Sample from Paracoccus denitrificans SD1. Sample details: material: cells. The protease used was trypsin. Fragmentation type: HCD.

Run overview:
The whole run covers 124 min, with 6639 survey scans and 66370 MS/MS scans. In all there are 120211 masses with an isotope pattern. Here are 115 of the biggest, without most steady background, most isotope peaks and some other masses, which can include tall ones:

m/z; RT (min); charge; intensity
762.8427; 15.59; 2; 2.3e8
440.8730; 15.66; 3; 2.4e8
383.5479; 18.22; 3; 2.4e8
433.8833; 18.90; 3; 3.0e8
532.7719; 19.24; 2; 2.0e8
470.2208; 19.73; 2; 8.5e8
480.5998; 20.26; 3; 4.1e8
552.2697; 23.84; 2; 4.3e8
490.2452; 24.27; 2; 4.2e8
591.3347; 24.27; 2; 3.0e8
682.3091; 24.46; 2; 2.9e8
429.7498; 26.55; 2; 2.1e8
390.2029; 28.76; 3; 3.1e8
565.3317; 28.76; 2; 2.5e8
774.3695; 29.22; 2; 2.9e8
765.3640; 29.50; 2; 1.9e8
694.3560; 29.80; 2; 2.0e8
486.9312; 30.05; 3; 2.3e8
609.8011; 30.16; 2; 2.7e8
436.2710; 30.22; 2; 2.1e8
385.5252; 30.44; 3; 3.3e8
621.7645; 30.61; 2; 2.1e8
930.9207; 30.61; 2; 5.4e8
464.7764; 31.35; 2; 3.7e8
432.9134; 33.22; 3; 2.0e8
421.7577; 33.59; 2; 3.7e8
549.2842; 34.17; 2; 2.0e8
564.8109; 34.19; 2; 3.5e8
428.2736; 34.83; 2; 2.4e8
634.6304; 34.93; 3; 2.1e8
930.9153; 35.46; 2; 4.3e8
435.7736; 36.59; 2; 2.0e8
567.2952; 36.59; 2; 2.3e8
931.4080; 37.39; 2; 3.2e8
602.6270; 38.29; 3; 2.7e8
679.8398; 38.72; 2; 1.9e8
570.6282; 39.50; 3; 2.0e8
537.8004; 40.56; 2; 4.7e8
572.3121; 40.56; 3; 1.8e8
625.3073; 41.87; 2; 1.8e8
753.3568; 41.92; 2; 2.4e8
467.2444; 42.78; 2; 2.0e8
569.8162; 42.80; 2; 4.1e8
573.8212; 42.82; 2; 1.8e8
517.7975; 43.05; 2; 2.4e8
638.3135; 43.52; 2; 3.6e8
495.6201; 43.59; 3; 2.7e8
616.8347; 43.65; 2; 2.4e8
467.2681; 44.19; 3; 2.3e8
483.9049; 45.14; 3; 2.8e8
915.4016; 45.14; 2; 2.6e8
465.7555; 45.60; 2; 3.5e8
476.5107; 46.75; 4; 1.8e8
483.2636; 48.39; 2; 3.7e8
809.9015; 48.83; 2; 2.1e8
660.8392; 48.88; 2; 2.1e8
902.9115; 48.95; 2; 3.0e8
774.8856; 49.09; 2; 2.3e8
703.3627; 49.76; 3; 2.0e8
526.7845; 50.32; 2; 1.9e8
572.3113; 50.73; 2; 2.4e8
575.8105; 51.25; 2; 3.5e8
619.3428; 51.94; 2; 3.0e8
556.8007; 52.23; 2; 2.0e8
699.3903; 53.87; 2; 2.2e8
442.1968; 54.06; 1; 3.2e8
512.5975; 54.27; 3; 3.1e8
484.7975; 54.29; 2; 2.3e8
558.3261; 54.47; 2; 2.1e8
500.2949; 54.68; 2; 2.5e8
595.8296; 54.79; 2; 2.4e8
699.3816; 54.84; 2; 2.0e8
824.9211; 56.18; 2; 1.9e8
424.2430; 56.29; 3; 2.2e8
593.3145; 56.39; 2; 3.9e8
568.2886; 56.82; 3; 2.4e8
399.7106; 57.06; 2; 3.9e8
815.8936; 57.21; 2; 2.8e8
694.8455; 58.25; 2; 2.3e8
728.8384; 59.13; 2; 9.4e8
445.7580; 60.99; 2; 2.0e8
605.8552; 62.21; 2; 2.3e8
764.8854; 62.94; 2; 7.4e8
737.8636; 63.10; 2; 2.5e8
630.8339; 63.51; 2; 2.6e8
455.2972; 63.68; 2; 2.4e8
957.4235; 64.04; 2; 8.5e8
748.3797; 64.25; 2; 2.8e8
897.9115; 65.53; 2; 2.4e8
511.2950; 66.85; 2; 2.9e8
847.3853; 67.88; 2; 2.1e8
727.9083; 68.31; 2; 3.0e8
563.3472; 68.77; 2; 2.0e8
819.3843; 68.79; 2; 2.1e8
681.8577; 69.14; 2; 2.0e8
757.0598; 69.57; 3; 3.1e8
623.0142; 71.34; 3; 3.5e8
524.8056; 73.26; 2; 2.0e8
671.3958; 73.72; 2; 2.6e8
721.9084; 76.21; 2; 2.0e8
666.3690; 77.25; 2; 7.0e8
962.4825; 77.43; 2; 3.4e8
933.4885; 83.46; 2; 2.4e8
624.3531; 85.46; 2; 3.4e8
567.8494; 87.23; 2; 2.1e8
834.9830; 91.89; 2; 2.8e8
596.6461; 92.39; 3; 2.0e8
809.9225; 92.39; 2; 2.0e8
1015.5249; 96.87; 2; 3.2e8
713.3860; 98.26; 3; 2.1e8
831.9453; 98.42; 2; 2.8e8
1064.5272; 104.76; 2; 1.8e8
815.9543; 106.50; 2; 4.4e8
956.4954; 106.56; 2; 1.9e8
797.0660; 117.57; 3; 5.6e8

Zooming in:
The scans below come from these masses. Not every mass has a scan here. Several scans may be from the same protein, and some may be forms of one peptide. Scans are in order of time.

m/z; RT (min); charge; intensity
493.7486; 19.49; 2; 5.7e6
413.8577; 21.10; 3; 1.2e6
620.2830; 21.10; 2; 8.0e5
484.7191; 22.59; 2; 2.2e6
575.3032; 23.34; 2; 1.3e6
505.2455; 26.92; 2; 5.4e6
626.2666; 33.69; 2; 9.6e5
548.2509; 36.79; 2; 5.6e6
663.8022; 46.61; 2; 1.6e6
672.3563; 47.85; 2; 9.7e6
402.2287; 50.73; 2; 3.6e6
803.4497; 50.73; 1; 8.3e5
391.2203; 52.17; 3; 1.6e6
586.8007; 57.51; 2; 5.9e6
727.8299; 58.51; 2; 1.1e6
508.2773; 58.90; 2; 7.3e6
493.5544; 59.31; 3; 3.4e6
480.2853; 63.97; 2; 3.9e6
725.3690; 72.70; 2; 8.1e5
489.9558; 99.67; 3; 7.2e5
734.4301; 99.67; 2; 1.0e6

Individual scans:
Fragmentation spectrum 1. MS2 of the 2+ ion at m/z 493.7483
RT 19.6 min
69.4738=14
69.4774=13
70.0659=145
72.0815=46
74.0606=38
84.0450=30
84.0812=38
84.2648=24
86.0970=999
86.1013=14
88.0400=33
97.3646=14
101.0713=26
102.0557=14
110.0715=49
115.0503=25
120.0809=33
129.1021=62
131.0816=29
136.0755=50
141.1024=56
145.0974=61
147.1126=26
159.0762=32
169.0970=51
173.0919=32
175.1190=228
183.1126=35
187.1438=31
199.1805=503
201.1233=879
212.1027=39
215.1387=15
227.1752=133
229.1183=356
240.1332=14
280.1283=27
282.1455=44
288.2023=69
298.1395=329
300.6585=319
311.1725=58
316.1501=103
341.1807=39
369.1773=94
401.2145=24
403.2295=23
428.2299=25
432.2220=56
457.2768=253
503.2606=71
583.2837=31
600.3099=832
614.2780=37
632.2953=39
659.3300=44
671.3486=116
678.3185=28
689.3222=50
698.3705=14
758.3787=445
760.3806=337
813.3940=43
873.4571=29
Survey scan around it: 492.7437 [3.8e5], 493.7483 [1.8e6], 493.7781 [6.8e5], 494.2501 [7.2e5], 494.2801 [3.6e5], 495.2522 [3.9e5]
Assignments:
y1: 175.1190
y4: 432.2220
y5: 503.2606
y6: 600.3099
y6++: 300.6585
y7: 671.3486
y8: 758.3787
b2: 229.1183
b3: 316.1501
y6-NH3: 583.2837
b3-H2O: 298.1395
b4-H2O: 369.1773
a1: 88.0400
a2: 201.1233
int. SA-CO: 131.0816
int. AP-CO: 141.1024
int. SA: 159.0762
int. AP: 169.0970
int. APA: 240.1332
int. APAA: 311.1725
imm P: 70.0659
imm L/I: 86.0970
First choice: DLSAPAAADR
Match confidence: 99%
Source protein: ParB-like partition protein (Pden_5036, A1BC52)

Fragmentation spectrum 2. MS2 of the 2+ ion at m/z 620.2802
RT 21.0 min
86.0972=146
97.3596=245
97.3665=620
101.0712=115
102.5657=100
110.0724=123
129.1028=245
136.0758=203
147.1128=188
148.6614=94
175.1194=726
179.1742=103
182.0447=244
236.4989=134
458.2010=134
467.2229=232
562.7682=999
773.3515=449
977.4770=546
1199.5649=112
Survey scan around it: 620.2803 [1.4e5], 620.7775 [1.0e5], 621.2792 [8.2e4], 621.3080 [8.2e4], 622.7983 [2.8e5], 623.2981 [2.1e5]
Assignments:
y1: 175.1194
y3: 467.2229
y9++: 562.7682
b4: 458.2010
b7: 773.3515
imm L/I: 86.0972
imm Y: 136.0758
First choice: DRADLSDYER
Match confidence: 90%
Source protein: ParB-like partition protein (Pden_5036, A1BC52)

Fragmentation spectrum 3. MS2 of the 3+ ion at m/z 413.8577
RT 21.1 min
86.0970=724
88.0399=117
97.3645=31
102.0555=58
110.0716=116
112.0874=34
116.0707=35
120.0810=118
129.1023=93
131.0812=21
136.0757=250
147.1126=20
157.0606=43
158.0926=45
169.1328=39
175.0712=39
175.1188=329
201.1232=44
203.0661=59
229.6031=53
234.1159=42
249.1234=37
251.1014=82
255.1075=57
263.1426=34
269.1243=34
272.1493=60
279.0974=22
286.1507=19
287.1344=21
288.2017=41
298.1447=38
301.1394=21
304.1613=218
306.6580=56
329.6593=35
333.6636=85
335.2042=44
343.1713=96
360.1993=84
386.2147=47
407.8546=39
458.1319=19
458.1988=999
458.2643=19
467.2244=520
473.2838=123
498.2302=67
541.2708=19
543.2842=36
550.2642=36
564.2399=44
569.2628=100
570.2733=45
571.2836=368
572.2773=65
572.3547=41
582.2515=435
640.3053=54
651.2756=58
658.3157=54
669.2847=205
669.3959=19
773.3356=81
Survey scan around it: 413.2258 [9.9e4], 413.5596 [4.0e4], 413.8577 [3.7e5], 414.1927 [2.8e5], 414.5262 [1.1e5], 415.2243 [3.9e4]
Same neutral mass as scan 2, at another charge and at about the same time. The peaks in common include scan 2's b4, b7, y1 and y3.
Assignments:
y1: 175.1188
y2: 304.1613
y3: 467.2244
y3++: 234.1159
y4: 582.2515
y5: 669.2847
b3: 343.1713
b4: 458.1988
b4++: 229.6031
b5: 571.2836
b6: 658.3157
b6++: 329.6593
b7: 773.3356
y1-NH3: 158.0926
y2-H2O: 286.1507
y2-NH3: 287.1344
y4-H2O: 564.2399
y5-H2O: 651.2756
b2-NH3: 255.1075
b6-H2O: 640.3053
a1: 88.0399
a5: 543.2842
precursor-H2O+++: 407.8546
int. SD-CO: 175.0712
int. LS: 201.1232
int. SD: 203.0661
int. DY-CO: 251.1014
int. DY: 279.0974
imm L/I: 86.0970
imm E: 102.0555
imm R-NH3: 112.0874
imm Y: 136.0757
First choice: DRADLSDYER
Match confidence: 99%
Source protein: ParB-like partition protein (Pden_5036, A1BC52)

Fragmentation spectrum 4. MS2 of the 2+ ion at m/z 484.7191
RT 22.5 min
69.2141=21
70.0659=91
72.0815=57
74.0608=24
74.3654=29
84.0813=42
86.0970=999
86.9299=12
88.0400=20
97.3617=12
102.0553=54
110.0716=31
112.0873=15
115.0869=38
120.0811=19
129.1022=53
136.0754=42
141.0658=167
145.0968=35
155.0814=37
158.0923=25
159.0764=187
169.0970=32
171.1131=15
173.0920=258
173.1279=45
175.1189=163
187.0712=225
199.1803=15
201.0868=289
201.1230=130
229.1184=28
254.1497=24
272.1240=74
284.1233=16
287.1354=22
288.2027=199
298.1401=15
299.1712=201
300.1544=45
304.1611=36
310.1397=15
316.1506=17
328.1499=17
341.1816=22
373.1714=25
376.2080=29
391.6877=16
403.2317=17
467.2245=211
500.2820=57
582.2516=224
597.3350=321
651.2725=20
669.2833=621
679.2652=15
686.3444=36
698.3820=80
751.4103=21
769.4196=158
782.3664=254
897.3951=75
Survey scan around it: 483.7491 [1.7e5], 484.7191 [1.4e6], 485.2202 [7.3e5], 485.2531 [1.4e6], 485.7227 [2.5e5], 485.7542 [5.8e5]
Relative to scan 3, the neutral mass is about 271.13 Da lighter. Shared peaks include that scan's y1, y2, y3, y4 and y5. Moved by the same mass: that scan's b4 to 187.0712 (b2 here), b5 to 300.1544 (b3 here).
Assignments:
y1: 175.1189
y2: 304.1611
y3: 467.2245
y4: 582.2516
y5: 669.2833
y6: 782.3664
y6++: 391.6877
y7: 897.3951
b2: 187.0712
b3: 300.1544
y1-NH3: 158.0923
y2-NH3: 287.1354
y5-H2O: 651.2725
a2: 159.0764
int. LS-CO: 173.1279
int. LS: 201.1230
int. DL: 229.1184
int. DLS-H2O: 298.1401
int. DLS: 316.1506
imm L/I: 86.0970
imm D: 88.0400
imm E: 102.0553
imm R-NH3: 112.0873
imm Y: 136.0754
First choice: ADLSDYER
Match confidence: 99%
Source protein: ParB-like partition protein (Pden_5036, A1BC52)
Probable second peptide in the scan: AEATPPDLR/2 at m/z 485.25, with b2 201.0868, b3 272.1240, y2 288.2027, b4 373.1714, y3 403.2317, y4 500.2820, y5 597.3350, y6 698.3820, y7 769.4196

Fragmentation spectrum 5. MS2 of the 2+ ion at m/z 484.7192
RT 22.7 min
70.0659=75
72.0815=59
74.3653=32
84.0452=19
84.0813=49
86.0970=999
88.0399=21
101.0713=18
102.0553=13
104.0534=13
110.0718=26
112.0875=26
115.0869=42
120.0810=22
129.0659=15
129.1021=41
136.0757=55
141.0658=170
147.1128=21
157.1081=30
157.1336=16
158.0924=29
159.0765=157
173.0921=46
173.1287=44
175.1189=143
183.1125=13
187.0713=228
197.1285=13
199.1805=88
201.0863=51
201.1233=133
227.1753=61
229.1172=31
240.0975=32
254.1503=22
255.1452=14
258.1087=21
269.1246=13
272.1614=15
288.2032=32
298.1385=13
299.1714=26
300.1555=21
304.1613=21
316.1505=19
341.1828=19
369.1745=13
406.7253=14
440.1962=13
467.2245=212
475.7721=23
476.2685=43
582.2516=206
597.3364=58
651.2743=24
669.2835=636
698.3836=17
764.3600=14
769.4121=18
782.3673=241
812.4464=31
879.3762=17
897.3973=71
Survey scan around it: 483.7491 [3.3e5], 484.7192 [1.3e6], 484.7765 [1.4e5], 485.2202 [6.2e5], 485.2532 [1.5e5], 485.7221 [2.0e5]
Same precursor as scan 4 and at about the same time. Shared peaks include that scan's b3, y1, y2, y3, y4, y5, y6 and y7.
Assignments:
y1: 175.1189
y2: 304.1613
y3: 467.2245
y4: 582.2516
y5: 669.2835
y6: 782.3673
y7: 897.3973
b2: 187.0713
b3: 300.1555
y1-H2O: 157.1081
y1-NH3: 158.0924
y5-H2O: 651.2743
y6-H2O: 764.3600
y7-H2O: 879.3762
y7-H2O++: 440.1962
b4-H2O: 369.1745
a2: 159.0765
a3: 272.1614
int. LS-CO: 173.1287
int. LS-H2O: 183.1125
int. LS: 201.1233
int. DL: 229.1172
int. DLS-H2O: 298.1385
int. DLS: 316.1505
imm E-H2O: 84.0452
imm L/I: 86.0970
imm D: 88.0399
imm E: 102.0553
imm R-NH3: 112.0875
imm Y: 136.0757
First choice: ADLSDYER
Match confidence: 99%
Source protein: ParB-like partition protein (Pden_5036, A1BC52)

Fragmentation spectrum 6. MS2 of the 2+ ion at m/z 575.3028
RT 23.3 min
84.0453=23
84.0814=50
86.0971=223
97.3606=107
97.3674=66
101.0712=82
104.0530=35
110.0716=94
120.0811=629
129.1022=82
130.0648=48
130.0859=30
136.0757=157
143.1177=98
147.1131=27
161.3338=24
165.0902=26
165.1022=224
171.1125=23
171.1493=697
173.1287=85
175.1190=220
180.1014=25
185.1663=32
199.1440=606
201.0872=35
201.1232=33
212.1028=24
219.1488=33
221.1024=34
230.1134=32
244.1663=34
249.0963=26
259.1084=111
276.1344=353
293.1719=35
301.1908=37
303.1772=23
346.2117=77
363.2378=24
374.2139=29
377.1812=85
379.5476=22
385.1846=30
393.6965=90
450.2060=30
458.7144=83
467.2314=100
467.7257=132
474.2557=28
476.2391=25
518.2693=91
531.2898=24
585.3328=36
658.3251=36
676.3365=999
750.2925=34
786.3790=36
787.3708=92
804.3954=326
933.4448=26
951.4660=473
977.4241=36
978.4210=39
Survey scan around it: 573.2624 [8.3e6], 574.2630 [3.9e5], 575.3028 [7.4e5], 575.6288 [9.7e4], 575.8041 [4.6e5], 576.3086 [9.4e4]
Assignments:
y1: 175.1190
y3: 303.1772
y4: 374.2139
y6: 518.2693
y8: 676.3365
y9: 804.3954
y10: 951.4660
y10++: 476.2391
b2: 199.1440
b3: 346.2117
y8-H2O: 658.3251
y9-H2O: 786.3790
y9-NH3: 787.3708
y9-H2O++: 393.6965
y10-H2O: 933.4448
y10-H2O++: 467.2314
y10-NH3++: 467.7257
a2: 171.1493
int. QT-H2O: 212.1028
int. QT: 230.1134
int. FQ: 276.1344
int. FQT: 377.1812
imm Q-NH3: 84.0453
imm Q: 101.0712
imm F: 120.0811
First choice: VVFQTGGSAGAR
Match confidence: 99%
Source protein: PfkB domain protein (Pden_2946, A1B686)

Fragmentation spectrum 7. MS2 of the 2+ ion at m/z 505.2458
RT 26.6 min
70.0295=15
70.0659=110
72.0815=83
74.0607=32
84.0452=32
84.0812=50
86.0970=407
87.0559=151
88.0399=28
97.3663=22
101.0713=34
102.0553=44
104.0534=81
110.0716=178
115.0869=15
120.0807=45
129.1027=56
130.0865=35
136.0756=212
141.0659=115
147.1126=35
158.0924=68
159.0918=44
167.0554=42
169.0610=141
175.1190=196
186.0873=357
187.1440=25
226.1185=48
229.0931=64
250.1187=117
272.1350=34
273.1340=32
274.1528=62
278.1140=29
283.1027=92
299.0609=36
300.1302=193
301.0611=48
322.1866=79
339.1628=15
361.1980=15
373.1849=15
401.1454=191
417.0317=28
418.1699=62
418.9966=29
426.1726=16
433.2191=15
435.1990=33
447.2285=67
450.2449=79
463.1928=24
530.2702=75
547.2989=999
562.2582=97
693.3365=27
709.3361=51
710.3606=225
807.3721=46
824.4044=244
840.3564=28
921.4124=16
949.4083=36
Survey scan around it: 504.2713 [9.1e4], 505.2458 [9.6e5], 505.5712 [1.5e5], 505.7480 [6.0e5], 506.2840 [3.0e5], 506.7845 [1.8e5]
Assignments:
y1: 175.1190
y2: 322.1866
y3: 450.2449
y4: 547.2989
y4++: 274.1528
y5: 710.3606
y6: 824.4044
b2: 186.0873
b3: 300.1302
b4: 463.1928
y3-NH3: 433.2191
y4-NH3: 530.2702
y5-NH3: 693.3365
y6-NH3: 807.3721
y7-NH3: 921.4124
b2-NH3: 169.0610
b3-NH3: 283.1027
a2: 158.0924
a3: 272.1350
a4: 435.1990
int. PQ: 226.1185
int. NN: 229.0931
int. NY-CO: 250.1187
int. NY: 278.1140
int. PQF: 373.1849
imm P: 70.0659
imm Q-NH3: 84.0452
imm N: 87.0559
imm Q: 101.0713
imm F: 120.0807
imm Y: 136.0756
First choice: ANNYPQFR
Match confidence: 99%
Source protein: ParB-like partition protein (Pden_5036, A1BC52)

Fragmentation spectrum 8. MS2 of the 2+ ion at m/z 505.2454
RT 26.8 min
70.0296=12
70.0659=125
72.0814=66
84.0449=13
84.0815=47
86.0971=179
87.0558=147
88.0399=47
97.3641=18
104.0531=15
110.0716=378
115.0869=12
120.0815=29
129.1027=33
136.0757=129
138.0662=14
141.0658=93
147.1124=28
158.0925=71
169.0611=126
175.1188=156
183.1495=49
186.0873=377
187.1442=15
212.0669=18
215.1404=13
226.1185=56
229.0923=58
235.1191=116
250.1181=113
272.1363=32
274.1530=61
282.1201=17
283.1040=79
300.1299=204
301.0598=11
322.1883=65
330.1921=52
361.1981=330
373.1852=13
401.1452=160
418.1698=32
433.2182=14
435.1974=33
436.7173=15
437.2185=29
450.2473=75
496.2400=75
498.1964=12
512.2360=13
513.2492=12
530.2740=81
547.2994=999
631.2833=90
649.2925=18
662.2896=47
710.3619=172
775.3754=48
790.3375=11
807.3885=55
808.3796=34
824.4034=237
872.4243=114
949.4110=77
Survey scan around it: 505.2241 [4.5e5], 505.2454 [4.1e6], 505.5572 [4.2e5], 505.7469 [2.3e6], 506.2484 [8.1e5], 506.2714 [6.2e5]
Same precursor as scan 7 and at about the same time. Recurring here: scan 7's b3, y1, y2, y3, y4, y4++, y5 and y6.
Assignments:
y1: 175.1188
y2: 322.1883
y3: 450.2473
y4: 547.2994
y4++: 274.1530
y5: 710.3619
y6: 824.4034
b2: 186.0873
b3: 300.1299
y3-NH3: 433.2182
y4-NH3: 530.2740
b2-NH3: 169.0611
b3-H2O: 282.1201
b3-NH3: 283.1040
a2: 158.0925
a3: 272.1363
precursor-H2O++: 496.2400
int. PQ: 226.1185
int. NN: 229.0923
int. PQF: 373.1852
imm P: 70.0659
imm Q-NH3: 84.0449
imm N: 87.0558
imm F: 120.0815
imm Y: 136.0757
First choice: ANNYPQFR
Match confidence: 99%
Source protein: ParB-like partition protein (Pden_5036, A1BC52)
Probable second peptide in the scan: HPLDADWR/2 at m/z 505.25, with b2 235.1191, y2 361.1981, b6 649.2925, y5 662.2896, y6 775.3754, y7 872.4243

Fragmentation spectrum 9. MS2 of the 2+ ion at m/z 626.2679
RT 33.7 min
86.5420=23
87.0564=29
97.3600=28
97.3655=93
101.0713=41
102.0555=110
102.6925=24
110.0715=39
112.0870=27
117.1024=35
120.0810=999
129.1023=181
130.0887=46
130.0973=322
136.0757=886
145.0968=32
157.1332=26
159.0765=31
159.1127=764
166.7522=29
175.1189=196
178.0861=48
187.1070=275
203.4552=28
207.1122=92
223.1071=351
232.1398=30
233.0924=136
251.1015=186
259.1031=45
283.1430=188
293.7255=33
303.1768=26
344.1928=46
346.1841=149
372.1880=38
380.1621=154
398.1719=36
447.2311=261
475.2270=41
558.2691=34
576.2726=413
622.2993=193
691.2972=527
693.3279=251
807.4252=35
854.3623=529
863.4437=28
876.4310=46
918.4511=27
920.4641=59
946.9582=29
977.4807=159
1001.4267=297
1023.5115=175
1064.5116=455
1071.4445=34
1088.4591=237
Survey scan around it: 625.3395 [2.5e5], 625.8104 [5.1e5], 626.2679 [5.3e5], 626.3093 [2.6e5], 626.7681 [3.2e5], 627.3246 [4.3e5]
Assignments:
y1: 175.1189
y2: 232.1398
y3: 303.1768
y5: 447.2311
y6: 576.2726
y7: 691.2972
y8: 854.3623
y9: 1001.4267
y10: 1088.4591
b2: 251.1015
b3: 398.1719
y6-H2O: 558.2691
y10-NH3: 1071.4445
b2-H2O: 233.0924
b3-H2O: 380.1621
a2: 223.1071
int. SA: 159.0765
imm E: 102.0555
imm R-NH3: 112.0870
imm F: 120.0810
imm Y: 136.0757
First choice: YSFYDEGSAGR
Match confidence: 99%
Source protein: PfkB domain protein (Pden_2946, A1B686)
Probable second peptide in the scan: SVSGGGLAFEGNR/2 at m/z 625.81, with b2 187.1070, y3 346.1841, y4 475.2270, y6 693.3279, y10 977.4807, y11 1064.5116

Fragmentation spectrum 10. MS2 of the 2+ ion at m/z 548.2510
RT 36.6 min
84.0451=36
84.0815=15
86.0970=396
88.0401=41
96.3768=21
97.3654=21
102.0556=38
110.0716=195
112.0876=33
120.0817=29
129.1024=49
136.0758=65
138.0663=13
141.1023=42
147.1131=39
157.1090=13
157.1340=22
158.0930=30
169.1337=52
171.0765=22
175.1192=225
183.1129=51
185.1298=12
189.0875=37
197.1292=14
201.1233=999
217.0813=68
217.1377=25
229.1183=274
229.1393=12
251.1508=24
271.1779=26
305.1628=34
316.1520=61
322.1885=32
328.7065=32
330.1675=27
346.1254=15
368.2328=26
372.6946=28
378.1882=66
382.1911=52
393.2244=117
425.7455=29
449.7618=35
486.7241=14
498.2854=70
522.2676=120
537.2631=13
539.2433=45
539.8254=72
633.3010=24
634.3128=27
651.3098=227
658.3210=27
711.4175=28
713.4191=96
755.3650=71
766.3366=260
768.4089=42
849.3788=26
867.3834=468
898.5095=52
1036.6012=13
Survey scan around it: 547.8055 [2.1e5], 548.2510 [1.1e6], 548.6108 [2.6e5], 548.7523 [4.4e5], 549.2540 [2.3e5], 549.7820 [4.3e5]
Assignments:
y1: 175.1192
y2: 322.1885
y3: 393.2244
y4: 522.2676
y5: 651.3098
y6: 766.3366
y7: 867.3834
b2: 229.1183
b3: 330.1675
y1-H2O: 157.1090
y1-NH3: 158.0930
y2-NH3: 305.1628
y5-H2O: 633.3010
y7-H2O: 849.3788
a1: 88.0401
a2: 201.1233
precursor-H2O++: 539.2433
int. TD-CO: 189.0875
int. TD: 217.0813
int. TDE: 346.1254
imm E-H2O: 84.0451
imm L/I: 86.0970
imm E: 102.0556
imm R-NH3: 112.0876
imm F: 120.0817
First choice: DLTDEEAFR
Match confidence: 99%
Source protein: ParB-like partition protein (Pden_5036, A1BC52)

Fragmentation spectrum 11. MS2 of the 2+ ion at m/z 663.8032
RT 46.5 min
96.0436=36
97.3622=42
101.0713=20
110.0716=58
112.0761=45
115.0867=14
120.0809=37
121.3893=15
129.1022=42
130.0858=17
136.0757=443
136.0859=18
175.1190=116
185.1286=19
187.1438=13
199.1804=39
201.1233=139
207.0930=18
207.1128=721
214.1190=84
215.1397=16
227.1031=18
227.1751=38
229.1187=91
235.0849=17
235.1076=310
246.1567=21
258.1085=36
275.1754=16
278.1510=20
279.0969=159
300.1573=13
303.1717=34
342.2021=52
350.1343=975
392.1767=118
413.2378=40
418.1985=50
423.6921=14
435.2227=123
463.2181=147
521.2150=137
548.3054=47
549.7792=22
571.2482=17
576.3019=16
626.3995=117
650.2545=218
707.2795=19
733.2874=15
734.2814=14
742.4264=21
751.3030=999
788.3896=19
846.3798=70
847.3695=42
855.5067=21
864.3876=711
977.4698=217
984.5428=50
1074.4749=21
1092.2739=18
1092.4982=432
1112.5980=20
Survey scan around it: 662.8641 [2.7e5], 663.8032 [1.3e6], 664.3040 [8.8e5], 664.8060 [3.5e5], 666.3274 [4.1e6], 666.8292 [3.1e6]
Assignments:
y1: 175.1190
y4: 521.2150
y5: 650.2545
y6: 751.3030
y7: 864.3876
y8: 977.4698
y9: 1092.4982
b2: 235.1076
b3: 350.1343
b4: 463.2181
b5: 576.3019
y6-H2O: 733.2874
y6-NH3: 734.2814
y7-H2O: 846.3798
y7-H2O++: 423.6921
b7-H2O: 788.3896
a2: 207.1128
a4: 435.2227
a5: 548.3054
int. LT-CO: 187.1438
int. LL-CO: 199.1804
int. DL-CO: 201.1233
int. LT: 215.1397
int. LL: 227.1751
int. DL: 229.1187
int. YD: 279.0969
int. DLL: 342.2021
imm Y: 136.0757
First choice: AYDLLTEENCR
Match confidence: 90%
Source protein: ParB-like partition protein (Pden_5036, A1BC52)

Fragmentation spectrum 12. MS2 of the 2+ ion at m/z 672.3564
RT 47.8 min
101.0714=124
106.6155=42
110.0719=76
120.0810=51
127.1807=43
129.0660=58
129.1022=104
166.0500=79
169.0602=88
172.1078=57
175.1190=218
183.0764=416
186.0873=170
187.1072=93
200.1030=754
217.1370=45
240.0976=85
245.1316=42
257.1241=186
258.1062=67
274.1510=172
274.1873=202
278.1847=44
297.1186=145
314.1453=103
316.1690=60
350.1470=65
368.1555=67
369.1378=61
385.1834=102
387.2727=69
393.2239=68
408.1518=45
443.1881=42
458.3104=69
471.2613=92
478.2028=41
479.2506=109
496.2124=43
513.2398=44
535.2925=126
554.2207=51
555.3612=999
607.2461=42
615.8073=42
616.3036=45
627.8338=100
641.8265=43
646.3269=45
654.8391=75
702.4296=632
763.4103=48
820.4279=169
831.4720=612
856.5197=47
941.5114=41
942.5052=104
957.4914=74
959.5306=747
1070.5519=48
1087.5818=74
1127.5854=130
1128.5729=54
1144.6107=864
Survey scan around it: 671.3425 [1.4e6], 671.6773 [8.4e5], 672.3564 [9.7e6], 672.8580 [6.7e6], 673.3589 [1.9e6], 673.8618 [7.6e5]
Assignments:
y1: 175.1190
y2: 274.1873
y3: 387.2727
y4: 458.3104
y5: 555.3612
y6: 702.4296
y7: 831.4720
y8: 959.5306
y9: 1087.5818
y10: 1144.6107
b2: 200.1030
b3: 257.1241
b4: 385.1834
b5: 513.2398
y8-H2O: 941.5114
y8-NH3: 942.5052
y8-H2O++: 471.2613
y9-H2O++: 535.2925
y10-NH3: 1127.5854
y11-H2O++: 627.8338
b2-NH3: 183.0764
b3-NH3: 240.0976
b4-NH3: 368.1555
b5-NH3: 496.2124
a2: 172.1078
int. QG: 186.0873
int. QE: 258.1062
int. QGQ: 314.1453
int. GQQE: 443.1881
imm Q: 101.0714
imm F: 120.0810
First choice: AQGQQEFPAIVR
Match confidence: 99%
Source protein: ParB-like partition protein (Pden_5036, A1BC52)

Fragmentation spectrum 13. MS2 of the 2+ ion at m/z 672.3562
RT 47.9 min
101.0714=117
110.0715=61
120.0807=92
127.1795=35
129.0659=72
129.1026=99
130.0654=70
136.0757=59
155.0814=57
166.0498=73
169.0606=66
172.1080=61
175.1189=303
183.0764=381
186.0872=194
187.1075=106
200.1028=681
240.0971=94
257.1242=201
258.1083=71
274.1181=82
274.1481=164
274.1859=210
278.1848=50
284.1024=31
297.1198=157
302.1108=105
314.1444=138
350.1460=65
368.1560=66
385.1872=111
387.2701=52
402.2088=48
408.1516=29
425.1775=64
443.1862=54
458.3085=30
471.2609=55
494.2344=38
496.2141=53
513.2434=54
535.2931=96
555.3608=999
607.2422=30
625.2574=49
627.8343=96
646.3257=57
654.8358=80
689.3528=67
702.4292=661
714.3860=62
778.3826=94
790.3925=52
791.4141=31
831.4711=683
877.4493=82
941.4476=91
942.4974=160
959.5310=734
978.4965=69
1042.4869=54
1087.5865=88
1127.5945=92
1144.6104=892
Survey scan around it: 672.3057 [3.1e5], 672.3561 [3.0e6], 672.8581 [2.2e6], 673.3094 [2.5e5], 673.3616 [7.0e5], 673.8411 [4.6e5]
Same precursor as scan 12 and at about the same time. Recurring here: scan 12's y3, y4, y5, y6, y7, y8, y9 and y10.
Assignments:
y1: 175.1189
y2: 274.1859
y3: 387.2701
y4: 458.3085
y5: 555.3608
y6: 702.4292
y7: 831.4711
y8: 959.5310
y9: 1087.5865
y10: 1144.6104
b2: 200.1028
b3: 257.1242
b4: 385.1872
b5: 513.2434
y8-NH3: 942.4974
y8-H2O++: 471.2609
y9-H2O++: 535.2931
y11-H2O++: 627.8343
b2-NH3: 183.0764
b3-NH3: 240.0971
b4-NH3: 368.1560
b5-NH3: 496.2141
b6-NH3: 625.2574
a2: 172.1080
int. QG: 186.0872
int. QE: 258.1083
int. QGQ: 314.1444
int. GQQE: 443.1862
imm Q: 101.0714
imm F: 120.0807
First choice: AQGQQEFPAIVR
Match confidence: 99%
Source protein: ParB-like partition protein (Pden_5036, A1BC52)

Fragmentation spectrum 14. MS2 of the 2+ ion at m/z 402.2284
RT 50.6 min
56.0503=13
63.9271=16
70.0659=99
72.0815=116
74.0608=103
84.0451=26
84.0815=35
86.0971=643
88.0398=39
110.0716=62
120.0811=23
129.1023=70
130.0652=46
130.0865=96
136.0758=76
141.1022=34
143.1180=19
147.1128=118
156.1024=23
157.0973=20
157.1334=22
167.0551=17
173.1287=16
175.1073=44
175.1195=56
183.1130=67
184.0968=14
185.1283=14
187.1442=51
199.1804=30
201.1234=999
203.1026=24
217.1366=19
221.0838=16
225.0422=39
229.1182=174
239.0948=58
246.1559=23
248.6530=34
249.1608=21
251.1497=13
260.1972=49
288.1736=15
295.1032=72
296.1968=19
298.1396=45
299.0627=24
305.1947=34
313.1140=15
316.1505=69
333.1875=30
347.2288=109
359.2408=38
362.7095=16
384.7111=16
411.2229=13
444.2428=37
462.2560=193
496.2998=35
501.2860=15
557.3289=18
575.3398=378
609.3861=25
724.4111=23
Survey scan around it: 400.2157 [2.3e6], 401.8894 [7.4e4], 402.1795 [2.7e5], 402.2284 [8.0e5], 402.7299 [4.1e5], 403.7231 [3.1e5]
Assignments:
y1: 147.1128
y2: 260.1972
y3: 347.2288
y4: 462.2560
y5: 575.3398
y5++: 288.1736
b2: 229.1182
y1-H2O: 129.1023
y1-NH3: 130.0865
y4-H2O: 444.2428
y5-H2O: 557.3289
a1: 88.0398
a2: 201.1234
int. IDS-H2O: 298.1396
int. IDS: 316.1505
imm K-NH3: 84.0815
imm L/I: 86.0971
First choice: DLIDSLK
Match confidence: 99%
Source protein: ParB-like partition protein (Pden_5036, A1BC52)
Probable second peptide in the scan: TTLYDLHLAR/3 at m/z 401.56, with y1 175.1195, b2 203.1026, y2 246.1559, y3 359.2408, y4 496.2998, y5 609.3861, y6 724.4111

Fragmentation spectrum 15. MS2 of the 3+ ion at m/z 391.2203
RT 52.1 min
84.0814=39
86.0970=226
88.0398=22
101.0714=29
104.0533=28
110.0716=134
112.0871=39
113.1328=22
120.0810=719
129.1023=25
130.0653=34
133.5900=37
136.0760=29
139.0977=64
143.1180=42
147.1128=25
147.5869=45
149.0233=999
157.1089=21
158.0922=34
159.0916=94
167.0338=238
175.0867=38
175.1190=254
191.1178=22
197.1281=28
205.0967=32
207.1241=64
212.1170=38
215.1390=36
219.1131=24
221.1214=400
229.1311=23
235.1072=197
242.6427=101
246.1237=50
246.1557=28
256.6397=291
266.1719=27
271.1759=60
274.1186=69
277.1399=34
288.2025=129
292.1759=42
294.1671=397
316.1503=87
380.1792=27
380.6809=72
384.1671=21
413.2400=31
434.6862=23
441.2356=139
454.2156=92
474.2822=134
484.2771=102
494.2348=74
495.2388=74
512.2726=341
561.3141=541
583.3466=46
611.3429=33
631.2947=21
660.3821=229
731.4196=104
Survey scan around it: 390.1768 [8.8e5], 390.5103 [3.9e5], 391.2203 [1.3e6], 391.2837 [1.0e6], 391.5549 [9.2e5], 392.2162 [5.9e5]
Assignments:
y1: 175.1190
y2: 288.2025
y3: 474.2822
y4: 561.3141
y5: 660.3821
y6: 731.4196
b2: 294.1671
b2++: 147.5869
b3: 441.2356
b3++: 221.1214
b4: 512.2726
b4++: 256.6397
b5: 611.3429
y1-H2O: 157.1089
y1-NH3: 158.0922
y2-NH3: 271.1759
y3-NH3++: 229.1311
b2-NH3: 277.1399
b3-H2O++: 212.1170
a2: 266.1719
a3: 413.2400
a4: 484.2771
a5: 583.3466
int. FA-CO: 191.1178
int. FA: 219.1131
int. SW-CO: 246.1237
int. SW: 274.1186
imm L/I: 86.0970
imm H: 110.0716
imm R-NH3: 112.0871
imm F: 120.0810
imm W: 159.0916
First choice: RHFAVSWLR
Match confidence: 99%
Source protein: ParB-like partition protein (Pden_5036, A1BC52)

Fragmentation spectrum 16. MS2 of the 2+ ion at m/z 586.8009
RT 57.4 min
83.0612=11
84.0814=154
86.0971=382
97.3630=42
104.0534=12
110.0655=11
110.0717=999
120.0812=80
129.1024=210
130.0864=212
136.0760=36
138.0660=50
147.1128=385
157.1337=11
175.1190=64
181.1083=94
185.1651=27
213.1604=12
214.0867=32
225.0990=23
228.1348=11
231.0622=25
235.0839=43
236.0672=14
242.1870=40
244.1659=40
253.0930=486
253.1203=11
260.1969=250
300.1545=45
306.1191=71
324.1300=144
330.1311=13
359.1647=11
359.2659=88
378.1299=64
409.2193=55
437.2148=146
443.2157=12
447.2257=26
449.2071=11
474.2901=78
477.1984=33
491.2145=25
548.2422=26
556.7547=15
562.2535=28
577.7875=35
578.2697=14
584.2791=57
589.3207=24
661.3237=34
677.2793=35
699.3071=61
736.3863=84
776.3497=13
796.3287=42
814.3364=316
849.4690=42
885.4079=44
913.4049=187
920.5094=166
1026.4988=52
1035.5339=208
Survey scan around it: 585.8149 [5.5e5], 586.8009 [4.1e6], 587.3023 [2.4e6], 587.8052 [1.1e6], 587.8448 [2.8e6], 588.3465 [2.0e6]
Assignments:
y1: 147.1128
y2: 260.1969
y3: 359.2659
y4: 474.2901
y5: 589.3207
y6: 736.3863
y7: 849.4690
y8: 920.5094
y9: 1035.5339
b2: 253.0930
b3: 324.1300
b4: 437.2148
b5: 584.2791
b6: 699.3071
b7: 814.3364
b8: 913.4049
b9: 1026.4988
y1-H2O: 129.1024
y1-NH3: 130.0864
y2-H2O: 242.1870
b2-H2O: 235.0839
b3-H2O: 306.1191
b7-H2O: 796.3287
a2: 225.0990
a4: 409.2193
a8: 885.4079
int. VL-CO: 185.1651
int. VL: 213.1604
int. DD: 231.0622
int. DAI: 300.1545
int. DDV: 330.1311
int. FDD: 378.1299
int. DDVL: 443.2157
int. DAIF: 447.2257
int. FDDV: 477.1984
int. IFDD: 491.2145
imm K-NH3: 84.0814
imm L/I: 86.0971
imm H: 110.0717
imm F: 120.0812
First choice: HDAIFDDVLK
Match confidence: 99%
Source protein: ParB-like partition protein (Pden_5036, A1BC52)

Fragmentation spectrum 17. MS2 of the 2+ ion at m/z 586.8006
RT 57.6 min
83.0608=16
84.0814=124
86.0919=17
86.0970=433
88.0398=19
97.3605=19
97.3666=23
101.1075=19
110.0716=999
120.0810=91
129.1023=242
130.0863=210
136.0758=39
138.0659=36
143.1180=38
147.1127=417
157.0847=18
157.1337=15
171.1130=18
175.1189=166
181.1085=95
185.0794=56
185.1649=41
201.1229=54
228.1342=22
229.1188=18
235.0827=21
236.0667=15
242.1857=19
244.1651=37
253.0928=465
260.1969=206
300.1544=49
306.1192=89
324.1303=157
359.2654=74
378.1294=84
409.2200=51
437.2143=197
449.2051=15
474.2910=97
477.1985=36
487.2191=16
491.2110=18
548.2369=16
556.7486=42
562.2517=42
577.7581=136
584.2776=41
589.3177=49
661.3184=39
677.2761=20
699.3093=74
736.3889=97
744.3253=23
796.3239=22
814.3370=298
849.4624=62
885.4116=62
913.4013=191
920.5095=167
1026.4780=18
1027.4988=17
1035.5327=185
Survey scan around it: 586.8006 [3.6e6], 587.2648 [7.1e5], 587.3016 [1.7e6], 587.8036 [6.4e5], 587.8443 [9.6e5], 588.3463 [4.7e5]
The same precursor as scan 16 and at about the same time. Recurring here: scan 16's y1, y2, y3, y4, y5, y6, y8 and y9.
Assignments:
y1: 147.1127
y2: 260.1969
y3: 359.2654
y4: 474.2910
y5: 589.3177
y6: 736.3889
y8: 920.5095
y9: 1035.5327
b2: 253.0928
b3: 324.1303
b4: 437.2143
b5: 584.2776
b6: 699.3093
b7: 814.3370
b8: 913.4013
y1-H2O: 129.1023
y1-NH3: 130.0863
y2-H2O: 242.1857
b2-H2O: 235.0827
b3-H2O: 306.1192
b7-H2O: 796.3239
a4: 409.2200
a8: 885.4116
int. DAI: 300.1544
int. FDD: 378.1294
int. FDDV: 477.1985
int. IFDD: 491.2110
imm K-NH3: 84.0814
imm L/I: 86.0970
imm D: 88.0398
imm K: 101.1075
imm H: 110.0716
imm F: 120.0810
First choice: HDAIFDDVLK
Match confidence: 99%
Source protein: ParB-like partition protein (Pden_5036, A1BC52)

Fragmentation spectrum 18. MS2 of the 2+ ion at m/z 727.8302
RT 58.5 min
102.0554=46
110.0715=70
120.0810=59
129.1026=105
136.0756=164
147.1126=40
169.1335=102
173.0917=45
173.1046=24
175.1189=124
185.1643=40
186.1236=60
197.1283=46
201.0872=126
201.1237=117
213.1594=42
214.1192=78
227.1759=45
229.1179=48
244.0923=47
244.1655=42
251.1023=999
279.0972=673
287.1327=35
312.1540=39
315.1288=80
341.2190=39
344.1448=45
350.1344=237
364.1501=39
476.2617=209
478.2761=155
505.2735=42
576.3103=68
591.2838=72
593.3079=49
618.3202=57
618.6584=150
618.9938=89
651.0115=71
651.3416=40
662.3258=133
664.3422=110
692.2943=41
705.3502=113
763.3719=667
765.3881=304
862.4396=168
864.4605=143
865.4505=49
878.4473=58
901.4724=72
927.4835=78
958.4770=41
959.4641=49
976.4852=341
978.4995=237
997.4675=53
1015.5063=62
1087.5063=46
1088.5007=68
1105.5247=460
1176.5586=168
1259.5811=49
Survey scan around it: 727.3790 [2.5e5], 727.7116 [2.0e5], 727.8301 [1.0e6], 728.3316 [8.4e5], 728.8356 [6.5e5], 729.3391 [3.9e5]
Assignments: no ion series assigned
First choice: unassigned
Part of the spectrum fits: ILNVVGEPVDEGGPVEATQTR/3 at m/z 727.38, with y1 175.1189, b2 227.1759, b3 341.2190, y4 505.2735, y5 576.3103, y6 705.3502, y8 901.4724, y12 1259.5811

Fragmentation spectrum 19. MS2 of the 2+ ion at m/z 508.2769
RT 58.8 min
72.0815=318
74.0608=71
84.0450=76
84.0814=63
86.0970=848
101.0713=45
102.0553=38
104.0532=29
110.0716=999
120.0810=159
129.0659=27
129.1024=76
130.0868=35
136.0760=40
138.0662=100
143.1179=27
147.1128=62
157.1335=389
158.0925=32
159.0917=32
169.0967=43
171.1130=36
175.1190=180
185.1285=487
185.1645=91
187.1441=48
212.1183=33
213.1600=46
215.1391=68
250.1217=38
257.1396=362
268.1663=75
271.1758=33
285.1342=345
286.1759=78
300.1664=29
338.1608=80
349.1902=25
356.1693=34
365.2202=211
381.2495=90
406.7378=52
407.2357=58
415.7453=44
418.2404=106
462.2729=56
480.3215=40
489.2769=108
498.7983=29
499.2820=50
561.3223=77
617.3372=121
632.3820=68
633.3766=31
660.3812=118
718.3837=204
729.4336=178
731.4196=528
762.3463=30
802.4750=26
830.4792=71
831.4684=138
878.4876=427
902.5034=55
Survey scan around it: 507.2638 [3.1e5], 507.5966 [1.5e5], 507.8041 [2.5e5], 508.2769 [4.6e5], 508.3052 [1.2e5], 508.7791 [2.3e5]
Against scan 15, the neutral mass is about 156.10 Da lighter. The peaks in common include scan 15's y1, y5 and y6. Moved by the same mass: that scan's b3 to 285.1342 (b2 here), b4 to 356.1693 (b3 here).
Assignments:
y1: 175.1190
y5: 660.3812
y6: 731.4196
y7: 878.4876
b2: 285.1342
b3: 356.1693
y1-NH3: 158.0925
y2-NH3: 271.1758
b3-H2O: 338.1608
a2: 257.1396
int. AV-CO: 143.1179
int. AV: 171.1130
imm V: 72.0815
imm L/I: 86.0970
imm H: 110.0716
imm F: 120.0810
imm W: 159.0917
First choice: HFAVSWLR
Match confidence: 99%
Source protein: ParB-like partition protein (Pden_5036, A1BC52)

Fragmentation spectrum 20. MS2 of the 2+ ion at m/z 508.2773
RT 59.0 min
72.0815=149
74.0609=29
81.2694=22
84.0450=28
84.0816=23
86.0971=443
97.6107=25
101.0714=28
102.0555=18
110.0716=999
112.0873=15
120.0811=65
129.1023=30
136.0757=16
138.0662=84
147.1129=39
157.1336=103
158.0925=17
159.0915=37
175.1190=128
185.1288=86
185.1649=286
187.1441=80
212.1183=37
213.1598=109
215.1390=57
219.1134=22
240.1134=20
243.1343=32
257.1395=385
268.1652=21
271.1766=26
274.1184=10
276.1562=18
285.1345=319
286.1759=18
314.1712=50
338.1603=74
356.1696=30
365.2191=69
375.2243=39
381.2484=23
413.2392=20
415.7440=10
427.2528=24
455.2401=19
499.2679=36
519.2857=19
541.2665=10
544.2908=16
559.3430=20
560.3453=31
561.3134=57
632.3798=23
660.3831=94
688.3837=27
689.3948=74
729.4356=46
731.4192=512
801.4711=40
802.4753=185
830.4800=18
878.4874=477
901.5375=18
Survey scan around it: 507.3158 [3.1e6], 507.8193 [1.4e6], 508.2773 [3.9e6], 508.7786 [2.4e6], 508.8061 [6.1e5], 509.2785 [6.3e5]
The same precursor as scan 19 and at about the same time. The peaks in common include that scan's b2, b3, y1, y5, y6 and y7.
Assignments:
y1: 175.1190
y4: 561.3134
y5: 660.3831
y6: 731.4192
y7: 878.4874
b2: 285.1345
b3: 356.1696
b4: 455.2401
y1-NH3: 158.0925
y2-NH3: 271.1766
y4-NH3: 544.2908
b3-H2O: 338.1603
a2: 257.1395
precursor-H2O++: 499.2679
int. FA: 219.1134
int. SW: 274.1184
imm V: 72.0815
imm L/I: 86.0971
imm H: 110.0716
imm R-NH3: 112.0873
imm F: 120.0811
imm W: 159.0915
First choice: HFAVSWLR
Match confidence: 99%
Source protein: ParB-like partition protein (Pden_5036, A1BC52)
Probable second peptide in the scan: LVIEAIVEK/2 at m/z 507.32, with y1 147.1129, b2 213.1598, y2 276.1562, y3 375.2243, y5 559.3430, y6 688.3837, y7 801.4711

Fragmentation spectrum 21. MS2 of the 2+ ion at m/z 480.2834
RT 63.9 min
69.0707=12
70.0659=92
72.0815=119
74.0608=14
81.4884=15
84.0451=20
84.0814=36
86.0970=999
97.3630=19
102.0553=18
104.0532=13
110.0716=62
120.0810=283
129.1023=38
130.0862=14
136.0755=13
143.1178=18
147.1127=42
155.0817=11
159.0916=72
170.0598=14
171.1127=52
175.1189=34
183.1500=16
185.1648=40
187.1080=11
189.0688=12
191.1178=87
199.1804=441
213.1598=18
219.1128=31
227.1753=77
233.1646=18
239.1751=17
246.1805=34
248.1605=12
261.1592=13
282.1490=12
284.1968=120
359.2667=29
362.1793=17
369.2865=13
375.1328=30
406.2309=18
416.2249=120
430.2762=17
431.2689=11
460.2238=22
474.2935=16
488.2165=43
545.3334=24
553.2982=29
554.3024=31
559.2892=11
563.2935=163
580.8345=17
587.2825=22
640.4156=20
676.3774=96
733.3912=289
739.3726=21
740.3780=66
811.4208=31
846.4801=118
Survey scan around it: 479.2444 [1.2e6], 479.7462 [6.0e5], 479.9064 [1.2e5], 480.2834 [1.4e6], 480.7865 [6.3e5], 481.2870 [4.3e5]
Assignments:
y1: 147.1127
y2: 246.1805
y3: 359.2667
y4: 474.2935
y5: 545.3334
y6: 676.3774
y7: 733.3912
y8: 846.4801
b2: 227.1753
b3: 284.1968
y1-H2O: 129.1023
y1-NH3: 130.0862
a2: 199.1804
int. IG-CO: 143.1178
int. IG: 171.1127
int. LV-CO: 185.1648
int. GM: 189.0688
int. LV: 213.1598
int. GMAD: 375.1328
imm V: 72.0815
imm K-NH3: 84.0814
imm L/I: 86.0970
imm M: 104.0532
First choice: LIGMADLVK
Match confidence: 99%
Source protein: PfkB domain protein (Pden_2946, A1B686)

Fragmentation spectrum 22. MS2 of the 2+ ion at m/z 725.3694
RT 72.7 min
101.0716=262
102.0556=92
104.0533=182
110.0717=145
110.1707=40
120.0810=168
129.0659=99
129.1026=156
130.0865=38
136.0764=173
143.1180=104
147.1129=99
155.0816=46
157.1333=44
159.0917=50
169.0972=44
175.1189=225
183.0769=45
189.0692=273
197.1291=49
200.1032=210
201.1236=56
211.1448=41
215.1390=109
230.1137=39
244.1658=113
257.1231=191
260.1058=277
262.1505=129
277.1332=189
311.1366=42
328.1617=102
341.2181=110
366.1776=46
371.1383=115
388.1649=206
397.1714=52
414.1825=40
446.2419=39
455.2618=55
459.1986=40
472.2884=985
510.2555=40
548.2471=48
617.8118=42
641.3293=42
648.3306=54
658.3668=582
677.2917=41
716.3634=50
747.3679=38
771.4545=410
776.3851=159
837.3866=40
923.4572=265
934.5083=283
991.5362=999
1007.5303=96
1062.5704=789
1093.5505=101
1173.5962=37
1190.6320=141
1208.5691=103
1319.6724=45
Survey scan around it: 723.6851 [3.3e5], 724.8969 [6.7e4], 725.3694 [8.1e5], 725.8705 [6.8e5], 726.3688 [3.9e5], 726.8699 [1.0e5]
Assignments:
y1: 175.1189
y2: 262.1505
y4: 472.2884
y5: 658.3668
y6: 771.4545
y7: 934.5083
y8: 991.5362
y9: 1062.5704
y10: 1190.6320
b2: 189.0692
b3: 260.1058
b4: 388.1649
b5: 459.1986
y4-NH3: 455.2618
y10-NH3: 1173.5962
b4-NH3: 371.1383
precursor-H2O++: 716.3634
int. GA: 129.0659
int. AQ: 200.1032
int. IS: 201.1236
int. PI: 211.1448
int. GAQ: 257.1231
int. GAQA: 328.1617
imm Q: 101.0716
imm M: 104.0533
imm Y: 136.0764
imm W: 159.0917
First choice: MGAQAGYLWPISR
Match confidence: 99%
Source protein: PfkB domain protein (Pden_2946, A1B686)

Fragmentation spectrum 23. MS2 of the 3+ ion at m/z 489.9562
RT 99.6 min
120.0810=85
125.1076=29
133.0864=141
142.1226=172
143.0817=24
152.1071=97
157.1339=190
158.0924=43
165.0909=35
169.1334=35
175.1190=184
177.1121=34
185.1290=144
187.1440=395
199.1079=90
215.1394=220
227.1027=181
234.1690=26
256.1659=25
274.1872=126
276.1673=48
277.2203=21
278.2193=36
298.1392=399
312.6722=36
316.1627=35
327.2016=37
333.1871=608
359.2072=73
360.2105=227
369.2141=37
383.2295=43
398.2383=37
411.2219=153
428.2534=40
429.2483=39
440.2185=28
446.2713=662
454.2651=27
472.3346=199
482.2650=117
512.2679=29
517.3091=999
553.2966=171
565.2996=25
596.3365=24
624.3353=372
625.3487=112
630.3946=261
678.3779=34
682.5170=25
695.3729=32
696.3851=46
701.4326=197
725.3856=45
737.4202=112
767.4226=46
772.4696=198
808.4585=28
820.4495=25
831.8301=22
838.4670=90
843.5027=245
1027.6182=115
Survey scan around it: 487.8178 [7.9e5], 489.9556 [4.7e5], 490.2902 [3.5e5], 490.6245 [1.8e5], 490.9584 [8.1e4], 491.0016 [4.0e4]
Assignments:
y1: 175.1190
y2: 276.1673
y3: 333.1871
y4: 446.2713
y5: 517.3091
y6: 630.3946
y7: 701.4326
y8: 772.4696
y9: 843.5027
y11: 1027.6182
b2: 215.1394
b5: 512.2679
b6: 625.3487
b7: 696.3851
b8: 767.4226
b9: 838.4670
y1-NH3: 158.0924
y3-NH3: 316.1627
y4-H2O: 428.2534
y4-NH3: 429.2483
b7-H2O: 678.3779
b9-H2O: 820.4495
a2: 187.1440
int. AA: 143.0817
int. AI-CO: 157.1339
int. AI: 185.1290
int. TP: 199.1079
int. PE: 227.1027
int. AIA: 256.1659
int. PEA: 298.1392
int. AIAA: 327.2016
int. PEAI: 411.2219
int. PEAIAA: 553.2966
First choice: LTPEAIAAALALGTR
Match confidence: 99%
Source protein: PfkB domain protein (Pden_2946, A1B686)

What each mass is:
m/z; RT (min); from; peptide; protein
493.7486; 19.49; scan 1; DLSAPAAADR; ParB-like partition protein (A1BC52)
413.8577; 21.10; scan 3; DRADLSDYER; ParB-like partition protein (A1BC52)
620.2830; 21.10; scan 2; DRADLSDYER; ParB-like partition protein (A1BC52)
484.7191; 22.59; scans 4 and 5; ADLSDYER; ParB-like partition protein (A1BC52)
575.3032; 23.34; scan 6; VVFQTGGSAGAR; PfkB domain protein (A1B686)
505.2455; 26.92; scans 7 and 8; ANNYPQFR; ParB-like partition protein (A1BC52)
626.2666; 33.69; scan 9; YSFYDEGSAGR; PfkB domain protein (A1B686)
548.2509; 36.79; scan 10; DLTDEEAFR; ParB-like partition protein (A1BC52)
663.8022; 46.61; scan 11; AYDLLTEENCR; ParB-like partition protein (A1BC52)
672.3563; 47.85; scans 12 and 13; AQGQQEFPAIVR; ParB-like partition protein (A1BC52)
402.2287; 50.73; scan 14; DLIDSLK; ParB-like partition protein (A1BC52)
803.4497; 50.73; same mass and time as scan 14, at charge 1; DLIDSLK; ParB-like partition protein (A1BC52)
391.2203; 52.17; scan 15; RHFAVSWLR; ParB-like partition protein (A1BC52)
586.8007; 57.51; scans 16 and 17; HDAIFDDVLK; ParB-like partition protein (A1BC52)
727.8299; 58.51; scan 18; no label; -
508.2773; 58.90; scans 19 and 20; HFAVSWLR; ParB-like partition protein (A1BC52)
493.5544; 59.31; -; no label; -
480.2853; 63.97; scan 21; LIGMADLVK; PfkB domain protein (A1B686)
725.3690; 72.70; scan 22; MGAQAGYLWPISR; PfkB domain protein (A1B686)
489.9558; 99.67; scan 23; LTPEAIAAALALGTR; PfkB domain protein (A1B686)
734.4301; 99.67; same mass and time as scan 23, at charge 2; LTPEAIAAALALGTR; PfkB domain protein (A1B686)

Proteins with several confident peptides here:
- Scans 1, 2, 3, 4, 5, 7, 8, 10, 11, 12, 13, 14, 15, 16, 17, 19 and 20: 11 peptides of ParB-like partition protein (Pden_5036, A1BC52). These scans cover residues 5-24, 64-93, 111-127, 134-142 and 150-159 of its 321 residues.
- Scans 6, 9, 21, 22 and 23: 5 peptides of PfkB domain protein (Pden_2946, A1B686). These scans cover residues 37-49, 91-101, 171-179, 208-219 and 268-282 of its 306 residues.